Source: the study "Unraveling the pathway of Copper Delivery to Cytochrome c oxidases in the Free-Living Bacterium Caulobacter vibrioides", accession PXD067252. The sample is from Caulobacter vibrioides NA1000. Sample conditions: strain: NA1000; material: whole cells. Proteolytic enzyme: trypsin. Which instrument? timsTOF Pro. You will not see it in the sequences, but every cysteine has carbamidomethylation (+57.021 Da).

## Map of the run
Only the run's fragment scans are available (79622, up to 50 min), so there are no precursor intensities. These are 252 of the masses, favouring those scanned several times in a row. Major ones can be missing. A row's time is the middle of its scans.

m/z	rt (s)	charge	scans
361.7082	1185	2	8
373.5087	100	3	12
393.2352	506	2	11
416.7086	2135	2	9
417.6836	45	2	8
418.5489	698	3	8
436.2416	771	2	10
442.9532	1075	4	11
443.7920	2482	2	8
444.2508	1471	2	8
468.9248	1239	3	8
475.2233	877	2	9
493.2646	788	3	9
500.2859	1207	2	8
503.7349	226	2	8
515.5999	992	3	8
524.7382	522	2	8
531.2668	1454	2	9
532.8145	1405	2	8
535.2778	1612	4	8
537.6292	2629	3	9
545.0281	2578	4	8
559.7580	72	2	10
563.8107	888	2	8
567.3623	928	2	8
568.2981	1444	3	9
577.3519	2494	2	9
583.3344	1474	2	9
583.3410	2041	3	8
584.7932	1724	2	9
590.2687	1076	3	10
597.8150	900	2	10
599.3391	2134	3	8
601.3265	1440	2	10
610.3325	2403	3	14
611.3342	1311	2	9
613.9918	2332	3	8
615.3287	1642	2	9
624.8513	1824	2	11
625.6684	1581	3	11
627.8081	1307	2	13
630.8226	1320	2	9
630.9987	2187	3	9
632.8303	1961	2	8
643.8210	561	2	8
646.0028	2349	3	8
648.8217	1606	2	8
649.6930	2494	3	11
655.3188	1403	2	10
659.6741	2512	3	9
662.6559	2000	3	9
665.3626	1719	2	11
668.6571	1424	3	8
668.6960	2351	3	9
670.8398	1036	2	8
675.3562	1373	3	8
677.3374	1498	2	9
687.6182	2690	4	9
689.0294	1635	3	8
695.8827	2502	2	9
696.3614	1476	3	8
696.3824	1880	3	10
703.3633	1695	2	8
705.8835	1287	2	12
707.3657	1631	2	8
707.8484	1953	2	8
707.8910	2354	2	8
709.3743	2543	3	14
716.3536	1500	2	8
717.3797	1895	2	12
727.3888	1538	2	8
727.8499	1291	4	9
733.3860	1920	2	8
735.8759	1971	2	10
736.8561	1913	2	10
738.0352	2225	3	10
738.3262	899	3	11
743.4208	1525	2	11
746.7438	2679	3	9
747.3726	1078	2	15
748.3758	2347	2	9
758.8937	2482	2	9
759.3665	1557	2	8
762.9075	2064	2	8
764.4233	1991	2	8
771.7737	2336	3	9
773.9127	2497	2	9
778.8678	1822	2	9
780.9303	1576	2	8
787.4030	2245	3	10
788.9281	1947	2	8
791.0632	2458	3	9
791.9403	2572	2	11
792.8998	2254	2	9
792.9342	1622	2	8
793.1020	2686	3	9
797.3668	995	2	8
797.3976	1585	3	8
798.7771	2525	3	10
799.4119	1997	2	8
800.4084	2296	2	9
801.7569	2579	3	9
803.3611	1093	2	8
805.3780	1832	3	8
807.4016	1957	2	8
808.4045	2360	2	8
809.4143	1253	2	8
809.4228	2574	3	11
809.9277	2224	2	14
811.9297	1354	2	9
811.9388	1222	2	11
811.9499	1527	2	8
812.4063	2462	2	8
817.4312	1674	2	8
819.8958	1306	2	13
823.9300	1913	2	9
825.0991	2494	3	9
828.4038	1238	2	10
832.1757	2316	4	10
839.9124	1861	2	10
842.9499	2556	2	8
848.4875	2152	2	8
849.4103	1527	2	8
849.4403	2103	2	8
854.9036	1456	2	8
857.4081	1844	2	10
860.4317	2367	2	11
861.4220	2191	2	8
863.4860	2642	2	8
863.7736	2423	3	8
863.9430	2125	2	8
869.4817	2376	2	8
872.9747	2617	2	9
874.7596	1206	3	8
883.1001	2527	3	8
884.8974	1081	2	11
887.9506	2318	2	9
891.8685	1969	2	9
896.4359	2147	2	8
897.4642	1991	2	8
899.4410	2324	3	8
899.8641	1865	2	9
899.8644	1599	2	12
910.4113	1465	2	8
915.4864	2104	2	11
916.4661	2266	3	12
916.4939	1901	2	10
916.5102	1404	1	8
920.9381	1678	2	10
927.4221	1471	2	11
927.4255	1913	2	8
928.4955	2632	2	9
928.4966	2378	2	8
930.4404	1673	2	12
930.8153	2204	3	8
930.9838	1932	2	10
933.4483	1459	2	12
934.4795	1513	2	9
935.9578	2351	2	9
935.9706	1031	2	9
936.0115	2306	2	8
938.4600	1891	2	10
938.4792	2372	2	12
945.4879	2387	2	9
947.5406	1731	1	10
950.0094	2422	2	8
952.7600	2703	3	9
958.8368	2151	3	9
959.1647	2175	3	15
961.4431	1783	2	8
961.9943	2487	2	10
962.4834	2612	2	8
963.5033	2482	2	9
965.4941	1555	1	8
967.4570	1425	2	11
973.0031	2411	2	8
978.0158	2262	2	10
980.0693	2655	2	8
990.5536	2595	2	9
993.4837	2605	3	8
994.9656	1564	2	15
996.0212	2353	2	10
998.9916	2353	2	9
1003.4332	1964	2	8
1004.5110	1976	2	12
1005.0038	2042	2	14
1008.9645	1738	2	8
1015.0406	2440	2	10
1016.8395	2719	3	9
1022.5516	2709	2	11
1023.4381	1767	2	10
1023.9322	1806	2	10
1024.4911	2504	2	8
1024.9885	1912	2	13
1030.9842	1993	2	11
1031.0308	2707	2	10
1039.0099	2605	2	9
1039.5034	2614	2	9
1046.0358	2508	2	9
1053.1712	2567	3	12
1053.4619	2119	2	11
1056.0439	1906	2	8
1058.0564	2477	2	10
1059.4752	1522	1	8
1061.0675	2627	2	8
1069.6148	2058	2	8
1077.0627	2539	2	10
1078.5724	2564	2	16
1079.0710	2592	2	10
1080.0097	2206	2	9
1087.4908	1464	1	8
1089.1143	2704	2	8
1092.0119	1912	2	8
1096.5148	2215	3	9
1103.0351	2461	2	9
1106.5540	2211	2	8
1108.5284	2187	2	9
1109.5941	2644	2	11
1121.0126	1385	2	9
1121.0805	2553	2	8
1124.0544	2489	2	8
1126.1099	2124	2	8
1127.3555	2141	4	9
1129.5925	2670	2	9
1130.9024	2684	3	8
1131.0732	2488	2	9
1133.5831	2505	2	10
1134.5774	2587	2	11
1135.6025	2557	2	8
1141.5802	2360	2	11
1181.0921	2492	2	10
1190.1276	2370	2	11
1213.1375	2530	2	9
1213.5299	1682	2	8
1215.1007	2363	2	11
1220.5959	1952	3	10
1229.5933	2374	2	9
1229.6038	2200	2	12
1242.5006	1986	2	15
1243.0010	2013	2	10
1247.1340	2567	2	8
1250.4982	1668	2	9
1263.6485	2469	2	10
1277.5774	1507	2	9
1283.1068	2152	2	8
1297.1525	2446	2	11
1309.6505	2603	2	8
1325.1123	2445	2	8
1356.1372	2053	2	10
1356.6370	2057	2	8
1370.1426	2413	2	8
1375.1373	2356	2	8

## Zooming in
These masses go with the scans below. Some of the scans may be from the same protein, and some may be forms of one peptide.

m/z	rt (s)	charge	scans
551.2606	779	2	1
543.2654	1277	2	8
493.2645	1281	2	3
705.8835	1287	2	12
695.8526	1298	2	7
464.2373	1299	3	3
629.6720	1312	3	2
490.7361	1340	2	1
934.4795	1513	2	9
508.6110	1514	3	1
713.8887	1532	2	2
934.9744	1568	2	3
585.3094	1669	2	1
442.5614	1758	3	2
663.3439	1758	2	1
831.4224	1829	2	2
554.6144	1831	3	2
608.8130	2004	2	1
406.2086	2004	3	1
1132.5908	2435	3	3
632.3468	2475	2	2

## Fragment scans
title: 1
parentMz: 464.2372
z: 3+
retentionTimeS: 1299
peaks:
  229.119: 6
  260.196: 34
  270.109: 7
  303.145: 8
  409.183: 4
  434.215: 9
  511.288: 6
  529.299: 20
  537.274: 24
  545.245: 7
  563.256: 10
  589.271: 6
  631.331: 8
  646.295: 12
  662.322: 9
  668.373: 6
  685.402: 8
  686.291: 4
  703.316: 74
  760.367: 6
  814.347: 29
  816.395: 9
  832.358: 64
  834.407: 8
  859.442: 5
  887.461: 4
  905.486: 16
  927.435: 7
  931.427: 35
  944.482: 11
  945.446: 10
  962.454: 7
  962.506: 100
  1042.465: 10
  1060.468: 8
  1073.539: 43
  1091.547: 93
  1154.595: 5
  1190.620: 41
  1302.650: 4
Proposed sequence: AEVEGGYRPGDLK
Conf.: 0.99
Interpreted peaks:
m/z 962.51: y9
m/z 1091.55: y10
m/z 1073.54: y10-H2O
m/z 1190.62: y11
m/z 260.20: y2
m/z 537.27: y10-H2O++
m/z 529.30: y5
m/z 905.49: y8
m/z 434.22: int GGYR
m/z 685.40: y6
m/z 270.11: int PGD
m/z 511.29: y5-H2O
m/z 229.12: int EV
m/z 668.37: y6-NH3

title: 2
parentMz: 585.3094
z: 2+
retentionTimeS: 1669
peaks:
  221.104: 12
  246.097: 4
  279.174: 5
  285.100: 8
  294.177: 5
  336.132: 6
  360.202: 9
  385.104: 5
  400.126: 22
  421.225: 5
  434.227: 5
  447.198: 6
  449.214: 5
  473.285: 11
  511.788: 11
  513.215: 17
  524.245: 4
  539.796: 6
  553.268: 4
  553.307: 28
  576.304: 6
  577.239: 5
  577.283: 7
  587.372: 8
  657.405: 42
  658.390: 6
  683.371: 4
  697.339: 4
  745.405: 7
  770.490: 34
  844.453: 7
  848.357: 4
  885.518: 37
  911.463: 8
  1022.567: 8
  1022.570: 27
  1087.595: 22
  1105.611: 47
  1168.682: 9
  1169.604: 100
Proposed sequence: M(+15.99)HDIAILGAGR
Conf.: 0.99
Interpreted peaks:
m/z 657.41: y7
m/z 885.52: y9
m/z 770.49: y8
m/z 553.31: prec-CH4SO++
m/z 1022.57: y10
m/z 400.13: b3
m/z 513.22: b4
m/z 221.10: b2-CH4SO
m/z 473.29: y5
m/z 511.79: y10++
m/z 360.20: y4
m/z 285.10: b2
m/z 336.13: b3-CH4SO
m/z 576.30: prec-H2O++
m/z 449.21: b4-CH4SO
m/z 434.23: b8++
m/z 697.34: b6

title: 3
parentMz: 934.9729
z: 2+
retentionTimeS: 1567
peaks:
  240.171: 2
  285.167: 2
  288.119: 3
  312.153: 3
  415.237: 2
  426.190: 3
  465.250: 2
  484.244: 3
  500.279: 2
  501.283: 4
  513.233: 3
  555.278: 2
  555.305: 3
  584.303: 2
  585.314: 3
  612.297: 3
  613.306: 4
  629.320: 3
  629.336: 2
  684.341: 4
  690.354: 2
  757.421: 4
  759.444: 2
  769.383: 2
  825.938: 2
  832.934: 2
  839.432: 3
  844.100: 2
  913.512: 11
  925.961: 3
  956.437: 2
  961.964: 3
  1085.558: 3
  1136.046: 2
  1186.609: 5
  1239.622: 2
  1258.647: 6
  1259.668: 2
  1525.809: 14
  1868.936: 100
Proposed sequence: GESAPAVATGDGVKEPLN(+0.98)R
Conf.: 0.80
Interpreted peaks:
m/z 1868.94: prec
m/z 913.51: y8
m/z 1186.61: y11
m/z 757.42: y6
m/z 1085.56: y10
m/z 629.32: y5
m/z 513.23: b6
m/z 612.30: b7
m/z 925.96: prec-H2O++
m/z 832.93: y17-H2O++
m/z 1239.62: y12-H2O
m/z 584.30: a7
m/z 956.44: b11
m/z 500.28: y4

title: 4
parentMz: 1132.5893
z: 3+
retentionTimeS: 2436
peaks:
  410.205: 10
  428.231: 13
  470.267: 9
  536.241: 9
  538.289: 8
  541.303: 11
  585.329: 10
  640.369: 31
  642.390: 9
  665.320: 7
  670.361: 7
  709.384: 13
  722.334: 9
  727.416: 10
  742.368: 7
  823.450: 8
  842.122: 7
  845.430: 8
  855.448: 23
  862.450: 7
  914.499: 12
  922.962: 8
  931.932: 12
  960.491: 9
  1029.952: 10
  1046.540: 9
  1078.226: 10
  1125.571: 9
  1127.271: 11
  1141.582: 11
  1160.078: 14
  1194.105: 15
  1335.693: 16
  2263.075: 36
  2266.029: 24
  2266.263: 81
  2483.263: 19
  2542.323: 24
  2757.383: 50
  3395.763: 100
Proposed sequence: AVADALVSQGVSQNVLGVDWKGESAPAVATGDGVK
Conf.: 0.60
Interpreted peaks:
m/z 3395.76: prec
m/z 640.37: b7
m/z 855.45: b9
m/z 709.38: b8-H2O
m/z 914.50: y10
m/z 541.30: b6
m/z 410.21: b5-H2O

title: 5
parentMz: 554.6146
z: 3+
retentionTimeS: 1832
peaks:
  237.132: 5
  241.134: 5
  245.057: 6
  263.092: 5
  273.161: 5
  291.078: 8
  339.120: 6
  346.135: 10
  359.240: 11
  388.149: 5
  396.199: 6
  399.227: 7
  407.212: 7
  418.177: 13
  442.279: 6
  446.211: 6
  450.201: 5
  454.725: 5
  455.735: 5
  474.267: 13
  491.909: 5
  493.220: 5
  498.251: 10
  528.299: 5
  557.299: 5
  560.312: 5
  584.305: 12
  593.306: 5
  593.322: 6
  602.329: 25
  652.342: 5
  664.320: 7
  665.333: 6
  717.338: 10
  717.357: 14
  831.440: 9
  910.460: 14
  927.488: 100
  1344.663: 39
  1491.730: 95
Proposed sequence: AVFCEKPIDQDLAR
Conf.: 0.99
Interpreted peaks:
m/z 927.49: y8
m/z 1491.73: y12
m/z 1344.66: y11
m/z 602.33: y5
m/z 910.46: y8-NH3
m/z 717.36: y6
m/z 474.27: y4
m/z 418.18: int CEK
m/z 359.24: y3
m/z 717.34: b6-H2O
m/z 664.32: y11-NH3++
m/z 407.21: y7-NH3++
m/z 455.74: y8-NH3++
m/z 528.30: y9++

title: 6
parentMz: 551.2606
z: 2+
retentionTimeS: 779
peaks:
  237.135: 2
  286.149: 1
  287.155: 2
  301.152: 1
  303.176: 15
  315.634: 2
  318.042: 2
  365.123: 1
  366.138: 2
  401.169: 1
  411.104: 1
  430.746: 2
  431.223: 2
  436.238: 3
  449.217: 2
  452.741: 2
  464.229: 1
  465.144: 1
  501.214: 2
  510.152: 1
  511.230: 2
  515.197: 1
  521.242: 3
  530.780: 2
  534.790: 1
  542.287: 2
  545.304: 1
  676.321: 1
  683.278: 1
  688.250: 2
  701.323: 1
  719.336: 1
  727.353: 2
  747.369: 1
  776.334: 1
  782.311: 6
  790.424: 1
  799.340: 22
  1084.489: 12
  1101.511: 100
Proposed sequence: RSGYGYDQR
Conf.: 0.90
Interpreted peaks:
m/z 1101.51: prec
m/z 799.34: b7
m/z 303.18: y2
m/z 782.31: b7-NH3
m/z 521.24: b5
m/z 286.15: y2-NH3
m/z 464.23: b4

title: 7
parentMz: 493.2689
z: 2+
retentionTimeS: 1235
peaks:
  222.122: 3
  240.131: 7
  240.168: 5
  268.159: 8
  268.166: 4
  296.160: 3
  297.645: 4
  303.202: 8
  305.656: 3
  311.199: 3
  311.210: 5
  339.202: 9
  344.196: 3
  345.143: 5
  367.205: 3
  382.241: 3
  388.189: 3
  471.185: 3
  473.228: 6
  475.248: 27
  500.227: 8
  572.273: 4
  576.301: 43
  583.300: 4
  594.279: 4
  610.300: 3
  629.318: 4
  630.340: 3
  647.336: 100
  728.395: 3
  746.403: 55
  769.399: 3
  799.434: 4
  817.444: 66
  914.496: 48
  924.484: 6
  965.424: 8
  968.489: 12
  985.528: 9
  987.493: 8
Proposed sequence: APAVATGDGVK
Conf.: 0.99
Interpreted peaks:
m/z 647.34: y7
m/z 817.44: y9
m/z 746.40: y8
m/z 914.50: y10
m/z 576.30: y6
m/z 475.25: y5
m/z 985.53: prec
m/z 339.20: b4
m/z 303.20: y3
m/z 240.13: b3
m/z 799.43: y9-H2O
m/z 629.32: y7-H2O
m/z 268.17: int PAV
m/z 728.40: y8-H2O
m/z 222.12: b3-H2O

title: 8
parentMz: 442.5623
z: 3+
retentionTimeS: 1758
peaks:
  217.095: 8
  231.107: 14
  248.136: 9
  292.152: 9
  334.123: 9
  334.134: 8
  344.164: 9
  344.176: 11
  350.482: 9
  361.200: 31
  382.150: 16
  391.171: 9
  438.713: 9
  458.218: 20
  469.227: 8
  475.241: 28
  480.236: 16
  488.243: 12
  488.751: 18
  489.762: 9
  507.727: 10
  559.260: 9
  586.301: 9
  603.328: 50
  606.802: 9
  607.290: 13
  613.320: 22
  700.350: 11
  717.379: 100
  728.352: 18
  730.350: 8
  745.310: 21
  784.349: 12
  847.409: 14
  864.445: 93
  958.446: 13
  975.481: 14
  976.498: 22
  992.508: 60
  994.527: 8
Proposed sequence: LGYQFNKNWR
Conf.: 0.99
Interpreted peaks:
m/z 717.38: y5
m/z 864.45: y6
m/z 992.51: y7
m/z 603.33: y4
m/z 361.20: y2
m/z 475.24: y3
m/z 458.22: y3-NH3
m/z 975.48: y7-NH3
m/z 847.41: y6-NH3
m/z 488.24: y7-NH3++
m/z 344.18: y2-NH3
m/z 700.35: y5-NH3
m/z 586.30: y4-NH3
m/z 606.80: y9++

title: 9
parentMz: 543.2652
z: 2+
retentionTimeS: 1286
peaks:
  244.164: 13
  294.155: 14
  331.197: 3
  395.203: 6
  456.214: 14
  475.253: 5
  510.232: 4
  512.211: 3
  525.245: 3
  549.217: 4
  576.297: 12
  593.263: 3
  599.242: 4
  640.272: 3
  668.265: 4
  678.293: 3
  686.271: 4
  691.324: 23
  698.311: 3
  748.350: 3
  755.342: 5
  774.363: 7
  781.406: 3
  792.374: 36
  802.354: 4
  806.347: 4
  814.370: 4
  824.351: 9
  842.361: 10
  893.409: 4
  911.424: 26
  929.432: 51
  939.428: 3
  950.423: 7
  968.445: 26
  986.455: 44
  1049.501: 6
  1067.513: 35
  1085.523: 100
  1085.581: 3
Proposed sequence: VGHTDTSGSPK
Conf.: 0.99
Interpreted peaks:
m/z 1085.52: prec
m/z 929.43: y9
m/z 986.46: y10
m/z 792.37: y8
m/z 911.42: y9-H2O
m/z 968.45: y10-H2O
m/z 691.32: y7
m/z 456.21: y9-H2O++
m/z 294.16: b3
m/z 244.16: y2
m/z 576.30: y6
m/z 842.36: b9
m/z 824.35: b9-H2O
m/z 774.36: y8-H2O
m/z 395.20: b4
m/z 755.34: b8
m/z 475.25: y5
m/z 510.23: b5
m/z 814.37: a9
m/z 698.31: b7
m/z 939.43: b10
m/z 593.26: b6-H2O
m/z 331.20: y3

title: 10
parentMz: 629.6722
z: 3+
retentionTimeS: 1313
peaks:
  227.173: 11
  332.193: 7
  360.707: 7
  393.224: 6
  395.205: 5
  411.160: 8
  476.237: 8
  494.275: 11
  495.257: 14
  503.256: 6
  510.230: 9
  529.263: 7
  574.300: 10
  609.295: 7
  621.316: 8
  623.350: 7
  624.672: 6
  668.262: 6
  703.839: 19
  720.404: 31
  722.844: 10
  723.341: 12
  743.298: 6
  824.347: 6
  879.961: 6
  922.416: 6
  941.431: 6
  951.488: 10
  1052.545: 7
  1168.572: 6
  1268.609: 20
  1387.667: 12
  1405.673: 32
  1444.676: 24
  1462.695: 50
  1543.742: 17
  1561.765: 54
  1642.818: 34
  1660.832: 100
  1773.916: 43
Proposed sequence: IIVVGHTDTSGSPKYNAK
Conf.: 0.99
Interpreted peaks:
m/z 1660.83: y16
m/z 1561.77: y15
m/z 1462.70: y14
m/z 1773.92: y17
m/z 1642.82: y16-H2O
m/z 1405.67: y13
m/z 720.40: y6
m/z 1444.68: y14-H2O
m/z 1268.61: y12
m/z 1543.74: y15-H2O
m/z 495.26: y4
m/z 723.34: y14-NH3++
m/z 1387.67: y13-H2O
m/z 227.17: b2
m/z 722.84: y14-H2O++
m/z 951.49: y9
m/z 574.30: int PKYNA
m/z 411.16: int GHTD
m/z 623.35: y5
m/z 1052.55: y10
m/z 360.71: y6++
m/z 332.19: y3
m/z 393.22: int VVGH
m/z 395.21: int VGHT

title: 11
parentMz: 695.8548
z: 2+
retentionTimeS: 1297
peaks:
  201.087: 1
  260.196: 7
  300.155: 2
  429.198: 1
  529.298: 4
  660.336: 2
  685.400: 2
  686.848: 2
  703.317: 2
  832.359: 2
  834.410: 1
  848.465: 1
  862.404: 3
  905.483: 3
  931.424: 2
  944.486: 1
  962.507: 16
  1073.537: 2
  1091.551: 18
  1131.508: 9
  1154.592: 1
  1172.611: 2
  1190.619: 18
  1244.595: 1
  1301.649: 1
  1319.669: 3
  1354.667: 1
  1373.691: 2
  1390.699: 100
Same neutral mass as scan 1, in a different charge state and at about the same time. The peaks in common include that scan's y2, y5, y6, y8, y9, y10 and y11.
Proposed sequence: AEVEGGYRPGDLK
Conf.: 0.99
Interpreted peaks:
m/z 1390.70: prec
m/z 1190.62: y11
m/z 1091.55: y10
m/z 962.51: y9
m/z 1131.51: b11
m/z 260.20: y2
m/z 529.30: y5
m/z 905.48: y8
m/z 1319.67: y12
m/z 862.40: b8
m/z 660.34: y12++
m/z 300.16: b3
m/z 1073.54: y10-H2O
m/z 685.40: y6
m/z 686.85: prec-H2O++
m/z 1172.61: y11-H2O
m/z 1301.65: y12-H2O
m/z 1244.60: b12
m/z 848.47: y7
m/z 834.41: a8
m/z 429.20: b4
m/z 201.09: b2

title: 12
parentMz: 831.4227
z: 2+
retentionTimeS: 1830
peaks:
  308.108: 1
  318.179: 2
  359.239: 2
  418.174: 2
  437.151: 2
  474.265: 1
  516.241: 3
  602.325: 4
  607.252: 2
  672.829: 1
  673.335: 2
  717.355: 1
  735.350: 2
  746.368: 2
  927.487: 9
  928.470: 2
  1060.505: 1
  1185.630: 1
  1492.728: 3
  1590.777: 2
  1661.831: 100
Same neutral mass as scan 5, at another charge and at about the same time. Recurring here: that scan's y3, y4, y5, y6 and y8.
Proposed sequence: AVFCEKPIDQDLAR
Conf.: 0.99
Interpreted peaks:
m/z 1661.83: prec
m/z 927.49: y8
m/z 602.33: y5
m/z 359.24: y3
m/z 607.25: b5
m/z 735.35: b6
m/z 418.17: int CEK
m/z 928.47: b8-NH3
m/z 318.18: b3
m/z 746.37: y12++
m/z 673.34: y11++ isotope
m/z 1590.78: y13
m/z 1060.51: b9
m/z 474.27: y4
m/z 672.83: y11++
m/z 717.36: y6

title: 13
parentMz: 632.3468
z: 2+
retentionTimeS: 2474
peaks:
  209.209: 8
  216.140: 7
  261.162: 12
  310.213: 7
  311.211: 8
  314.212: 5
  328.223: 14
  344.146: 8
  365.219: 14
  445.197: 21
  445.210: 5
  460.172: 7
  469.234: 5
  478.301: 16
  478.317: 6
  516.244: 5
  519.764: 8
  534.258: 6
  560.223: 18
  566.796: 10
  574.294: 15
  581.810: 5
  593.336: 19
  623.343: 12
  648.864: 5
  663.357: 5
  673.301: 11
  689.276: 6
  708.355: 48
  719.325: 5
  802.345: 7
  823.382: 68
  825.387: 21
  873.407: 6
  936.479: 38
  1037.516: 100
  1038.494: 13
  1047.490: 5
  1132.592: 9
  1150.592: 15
Proposed sequence: unidentified

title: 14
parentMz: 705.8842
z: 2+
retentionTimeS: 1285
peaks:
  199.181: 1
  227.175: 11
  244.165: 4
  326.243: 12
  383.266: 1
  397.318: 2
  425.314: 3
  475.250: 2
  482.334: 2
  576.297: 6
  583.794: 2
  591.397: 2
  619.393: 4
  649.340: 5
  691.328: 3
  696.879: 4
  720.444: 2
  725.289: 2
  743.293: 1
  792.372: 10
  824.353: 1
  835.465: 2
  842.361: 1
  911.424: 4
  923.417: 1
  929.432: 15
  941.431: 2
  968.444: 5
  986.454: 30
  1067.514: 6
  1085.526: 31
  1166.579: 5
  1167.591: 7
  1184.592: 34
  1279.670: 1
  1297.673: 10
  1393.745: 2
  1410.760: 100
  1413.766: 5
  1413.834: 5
Relative to scan 9, the neutral mass is about 325.24 Da heavier. Recurring here: that scan's y2, y5, y6, y7, y8, y9 and y10. Moved by the same mass: that scan's b3 to 619.39 (b6 here), b4 to 720.44 (b7 here), b5 to 835.47 (b8 here), b9 to 1167.59 (b12 here).
Proposed sequence: IIVVGHTDTSGSPK
Conf.: 0.99
Interpreted peaks:
m/z 1410.76: prec
m/z 1184.59: y12
m/z 1085.53: y11
m/z 986.45: y10
m/z 929.43: y9
m/z 326.24: b3
m/z 227.18: b2
m/z 1297.67: y13
m/z 792.37: y8
m/z 1167.59: b12
m/z 1067.51: y11-H2O
m/z 576.30: y6
m/z 649.34: y13++
m/z 968.44: y10-H2O
m/z 1166.58: y12-H2O
m/z 696.88: prec-H2O++
m/z 244.17: y2
m/z 911.42: y9-H2O
m/z 619.39: b6
m/z 425.31: b4
m/z 691.33: y7
m/z 591.40: a6
m/z 583.79: y12-H2O++
m/z 720.44: b7
m/z 482.33: b5
m/z 475.25: y5
m/z 835.47: b8
m/z 397.32: a4
m/z 199.18: a2
m/z 1279.67: y13-H2O

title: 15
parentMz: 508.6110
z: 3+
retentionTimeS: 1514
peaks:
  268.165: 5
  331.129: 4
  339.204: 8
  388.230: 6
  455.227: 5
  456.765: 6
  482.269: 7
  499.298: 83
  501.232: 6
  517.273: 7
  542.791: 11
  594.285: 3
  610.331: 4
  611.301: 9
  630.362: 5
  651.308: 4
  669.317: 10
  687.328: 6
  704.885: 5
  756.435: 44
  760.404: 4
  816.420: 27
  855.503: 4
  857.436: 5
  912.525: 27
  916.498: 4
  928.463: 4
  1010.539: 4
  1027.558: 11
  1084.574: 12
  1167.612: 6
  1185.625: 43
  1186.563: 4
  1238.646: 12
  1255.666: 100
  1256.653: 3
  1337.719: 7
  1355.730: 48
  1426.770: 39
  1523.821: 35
Proposed sequence: PAVATGDGVKEPLNR
Conf.: 0.99
Interpreted peaks:
m/z 499.30: y4
m/z 1355.73: y13
m/z 756.44: y6
m/z 1185.63: y11
m/z 1426.77: y14
m/z 1523.82: prec
m/z 912.53: y8
m/z 1238.65: y12-H2O
m/z 1084.57: y10
m/z 542.79: y10++
m/z 1027.56: y9
m/z 669.32: b8
m/z 339.20: b4
m/z 1337.72: y13-H2O
m/z 482.27: y4-NH3
m/z 1167.61: y11-H2O
m/z 456.77: y8++
m/z 268.17: b3
m/z 704.89: y14-H2O++
m/z 1010.54: y9-NH3
m/z 610.33: y5-H2O
m/z 855.50: y7
m/z 651.31: b8-H2O
m/z 594.29: b7-H2O
m/z 1256.65: y12

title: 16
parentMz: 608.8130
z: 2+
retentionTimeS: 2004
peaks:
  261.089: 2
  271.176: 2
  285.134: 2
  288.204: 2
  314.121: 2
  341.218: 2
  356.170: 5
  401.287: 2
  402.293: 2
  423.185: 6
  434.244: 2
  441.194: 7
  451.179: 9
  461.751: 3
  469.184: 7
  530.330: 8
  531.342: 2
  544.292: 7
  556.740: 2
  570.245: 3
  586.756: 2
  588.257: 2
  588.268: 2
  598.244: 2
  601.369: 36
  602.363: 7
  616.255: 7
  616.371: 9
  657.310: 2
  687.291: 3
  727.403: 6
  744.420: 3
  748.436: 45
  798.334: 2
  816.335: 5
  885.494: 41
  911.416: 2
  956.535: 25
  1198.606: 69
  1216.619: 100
Proposed sequence: EMAHFAEIIR
Conf.: 0.99
Interpreted peaks:
m/z 1216.62: prec
m/z 748.44: y6
m/z 885.49: y7
m/z 601.37: y5
m/z 956.54: y8
m/z 451.18: b4-H2O
m/z 530.33: y4
m/z 441.19: a4
m/z 616.26: b5
m/z 544.29: y9++
m/z 469.18: b4
m/z 816.34: b7
m/z 356.17: int AHF
m/z 687.29: b6
m/z 588.26: a5
m/z 271.18: y2-NH3
m/z 285.13: int HF
m/z 288.20: y2
m/z 598.24: b5-H2O
m/z 401.29: y3
m/z 261.09: b2
m/z 314.12: b3-H2O
m/z 911.42: b8-H2O
m/z 434.24: y7-H2O++

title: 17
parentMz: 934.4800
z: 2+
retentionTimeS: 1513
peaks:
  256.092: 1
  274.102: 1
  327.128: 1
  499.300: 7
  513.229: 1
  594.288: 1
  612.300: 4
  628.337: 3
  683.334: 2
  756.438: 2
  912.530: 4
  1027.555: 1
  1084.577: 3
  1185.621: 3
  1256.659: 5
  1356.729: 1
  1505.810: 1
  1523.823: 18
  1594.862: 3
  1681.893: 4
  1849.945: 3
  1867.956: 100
Against scan 15, this peptide measures about 344.13 Da heavier. The peaks in common include that scan's y4, y6, y8, y9, y10, y11 and y12. Shifted by that mass: scan 15's b3 to 612.30 (b7 here), b4 to 683.33 (b8 here).
Proposed sequence: GESAPAVATGDGVKEPLNR
Conf.: 0.99
Interpreted peaks:
m/z 1867.96: prec
m/z 1523.82: y15
m/z 499.30: y4
m/z 1256.66: y12
m/z 612.30: b7
m/z 912.53: y8
m/z 1681.89: y17
m/z 1185.62: y11
m/z 1594.86: y16
m/z 1084.58: y10
m/z 628.34: y5
m/z 756.44: y6
m/z 683.33: b8
m/z 327.13: b4-H2O
m/z 1505.81: y15-H2O
m/z 594.29: b7-H2O
m/z 256.09: b3-H2O
m/z 274.10: b3
m/z 1027.56: y9
m/z 513.23: b6

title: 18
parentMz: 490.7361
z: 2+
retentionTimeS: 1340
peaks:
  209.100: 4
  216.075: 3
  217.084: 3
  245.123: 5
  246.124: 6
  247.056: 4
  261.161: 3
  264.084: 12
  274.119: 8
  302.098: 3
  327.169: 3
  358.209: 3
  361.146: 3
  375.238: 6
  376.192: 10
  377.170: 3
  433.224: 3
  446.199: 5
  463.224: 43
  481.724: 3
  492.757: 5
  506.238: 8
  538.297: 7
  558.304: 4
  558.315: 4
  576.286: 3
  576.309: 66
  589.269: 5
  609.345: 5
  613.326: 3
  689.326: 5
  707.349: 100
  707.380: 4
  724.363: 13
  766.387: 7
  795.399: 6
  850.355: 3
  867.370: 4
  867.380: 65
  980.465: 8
Proposed sequence: ICMISNSR
Conf.: 0.99
Interpreted peaks:
m/z 707.35: y6
m/z 576.31: y5
m/z 867.38: y7
m/z 463.22: y4
m/z 376.19: y3
m/z 274.12: b2
m/z 980.47: prec
m/z 246.12: a2
m/z 245.12: y2-NH3
m/z 446.20: y4-NH3
m/z 558.30: y5-H2O
m/z 850.36: y7-NH3
m/z 481.72: prec-H2O++
m/z 377.17: a3

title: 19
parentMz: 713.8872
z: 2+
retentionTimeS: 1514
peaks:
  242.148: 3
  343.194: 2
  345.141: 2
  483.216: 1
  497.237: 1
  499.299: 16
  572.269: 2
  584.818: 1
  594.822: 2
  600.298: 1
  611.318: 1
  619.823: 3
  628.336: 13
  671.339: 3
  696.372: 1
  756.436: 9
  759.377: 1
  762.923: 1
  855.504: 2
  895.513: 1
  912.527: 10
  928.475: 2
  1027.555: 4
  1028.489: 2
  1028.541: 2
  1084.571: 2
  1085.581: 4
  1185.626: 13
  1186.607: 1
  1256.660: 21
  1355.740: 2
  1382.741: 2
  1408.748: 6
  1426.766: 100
Against scan 15, the neutral mass is about 97.05 Da lighter. The peaks in common include scan 15's y6, y7, y8, y9, y10, y11, y12 and y13. Moved by the same mass: that scan's b4 to 242.15 (b3 here), b8 to 572.27 (b7 here).
Proposed sequence: AVATGDGVKEPLNR
Conf.: 0.99
Interpreted peaks:
m/z 1426.77: prec
m/z 1256.66: y12
m/z 499.30: y4
m/z 1185.63: y11
m/z 628.34: y5
m/z 912.53: y8
m/z 756.44: y6
m/z 1027.56: y9
m/z 671.34: b8
m/z 242.15: b3
m/z 619.82: y12-H2O++
m/z 1355.74: y13
m/z 572.27: b7
m/z 345.14: int ATGD
m/z 855.50: y7
m/z 928.48: b10
m/z 1084.57: y10
m/z 343.19: b4
m/z 895.51: y8-NH3
m/z 611.32: y5-NH3
m/z 497.24: b6-H2O

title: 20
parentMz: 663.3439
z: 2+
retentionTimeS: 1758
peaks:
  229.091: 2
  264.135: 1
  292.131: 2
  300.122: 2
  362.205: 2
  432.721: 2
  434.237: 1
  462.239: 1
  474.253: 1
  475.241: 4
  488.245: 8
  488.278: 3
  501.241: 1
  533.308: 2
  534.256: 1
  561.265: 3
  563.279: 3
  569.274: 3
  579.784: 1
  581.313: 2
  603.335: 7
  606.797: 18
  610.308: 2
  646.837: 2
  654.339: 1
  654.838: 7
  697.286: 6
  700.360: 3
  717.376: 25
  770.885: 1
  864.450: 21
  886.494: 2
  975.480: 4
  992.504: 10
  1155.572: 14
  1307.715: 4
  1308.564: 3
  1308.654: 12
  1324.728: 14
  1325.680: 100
Same neutral mass as scan 8, in a different charge state and at about the same time. Shared peaks include that scan's y3, y4, y5, y6, y7 and y9++.
Proposed sequence: LGYQFNKNWR
Conf.: 0.99
Interpreted peaks:
m/z 1325.68: prec
m/z 717.38: y5
m/z 864.45: y6
m/z 606.80: y9++
m/z 1155.57: y8
m/z 992.50: y7
m/z 488.25: y7-NH3++
m/z 603.34: y4
m/z 654.84: prec-NH3++
m/z 975.48: y7-NH3
m/z 475.24: y3
m/z 700.36: y5-NH3
m/z 432.72: y6++
m/z 292.13: int YQ
m/z 264.14: int YQ-CO
m/z 654.34: prec-H2O++
m/z 434.24: a4
m/z 462.24: b4

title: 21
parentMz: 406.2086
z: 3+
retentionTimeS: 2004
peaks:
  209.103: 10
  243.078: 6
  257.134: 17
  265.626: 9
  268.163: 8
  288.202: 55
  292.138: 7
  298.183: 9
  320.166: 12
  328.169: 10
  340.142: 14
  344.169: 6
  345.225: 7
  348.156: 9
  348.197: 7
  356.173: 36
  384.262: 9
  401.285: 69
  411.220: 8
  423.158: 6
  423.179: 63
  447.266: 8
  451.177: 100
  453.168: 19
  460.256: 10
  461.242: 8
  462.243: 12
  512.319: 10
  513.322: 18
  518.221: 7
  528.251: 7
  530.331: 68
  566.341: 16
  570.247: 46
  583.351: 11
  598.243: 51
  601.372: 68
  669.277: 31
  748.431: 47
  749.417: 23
Same neutral mass as scan 16, in a different charge state and at about the same time. Shared peaks include scan 16's y2, y3, y4 and y6.
Proposed sequence: EMAHFAEIIR
Conf.: 0.99
Interpreted peaks:
m/z 451.18: b4-H2O
m/z 401.29: y3
m/z 530.33: y4
m/z 288.20: y2
m/z 598.24: b5-H2O
m/z 748.43: y6
m/z 669.28: b6-H2O
m/z 340.14: int MAH
m/z 583.35: y5-H2O
m/z 512.32: y4-H2O
m/z 209.10: int AH
m/z 384.26: y3-NH3
m/z 348.16: int FAE
m/z 243.08: b2-H2O

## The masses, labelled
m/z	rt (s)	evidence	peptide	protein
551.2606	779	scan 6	RSGYGYDQR	idhA
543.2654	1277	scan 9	VGHTDTSGSPK	Outer membrane protein (A0A0H3CCM9)
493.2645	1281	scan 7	APAVATGDGVK	Outer membrane protein (A0A0H3CCM9)
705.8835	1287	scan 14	IIVVGHTDTSGSPK	Outer membrane protein (A0A0H3CCM9)
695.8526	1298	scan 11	AEVEGGYRPGDLK	Outer membrane protein (A0A0H3CCM9)
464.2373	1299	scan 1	AEVEGGYRPGDLK	Outer membrane protein (A0A0H3CCM9)
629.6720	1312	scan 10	IIVVGHTDTSGSPKYNAK	Outer membrane protein (A0A0H3CCM9)
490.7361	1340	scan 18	ICMISNSR	idhA
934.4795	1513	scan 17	GESAPAVATGDGVKEPLNR	Outer membrane protein (A0A0H3CCM9)
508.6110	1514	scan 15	PAVATGDGVKEPLNR	Outer membrane protein (A0A0H3CCM9)
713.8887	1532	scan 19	AVATGDGVKEPLNR	Outer membrane protein (A0A0H3CCM9)
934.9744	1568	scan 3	GESAPAVATGDGVKEPLN(+0.98)R (uncertain)	Outer membrane protein (A0A0H3CCM9), if the peptide is right
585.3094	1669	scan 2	M(+15.99)HDIAILGAGR	idhA
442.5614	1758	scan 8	LGYQFNKNWR	Outer membrane protein (A0A0H3CCM9)
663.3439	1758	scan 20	LGYQFNKNWR	Outer membrane protein (A0A0H3CCM9)
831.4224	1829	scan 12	AVFCEKPIDQDLAR	idhA
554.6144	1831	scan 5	AVFCEKPIDQDLAR	idhA
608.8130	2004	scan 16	EMAHFAEIIR	idhA
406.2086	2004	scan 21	EMAHFAEIIR	idhA
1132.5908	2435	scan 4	AVADALVSQGVSQNVLGVDWKGESAPAVATGDGVK (uncertain)	Outer membrane protein (A0A0H3CCM9), if the peptide is right
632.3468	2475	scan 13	unknown	-

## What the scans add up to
- Scans 1, 7, 8, 9, 10, 11, 14, 15, 17, 19 and 20: 9 peptides of Outer membrane protein (CCNA_03609, A0A0H3CCM9). These scans cover residues 71-93, 329-346 and 375-393 of its 401 residues. Scans 3 and 4 may belong here too.
- Scans 2, 5, 6, 12, 16, 18 and 21: 5 peptides of Myo-inositol 2-dehydrogenase IdhA (idhA, A0A0H3C7V9). These scans cover residues 1-11, 87-100, 221-237 and 285-294 of its 328 residues.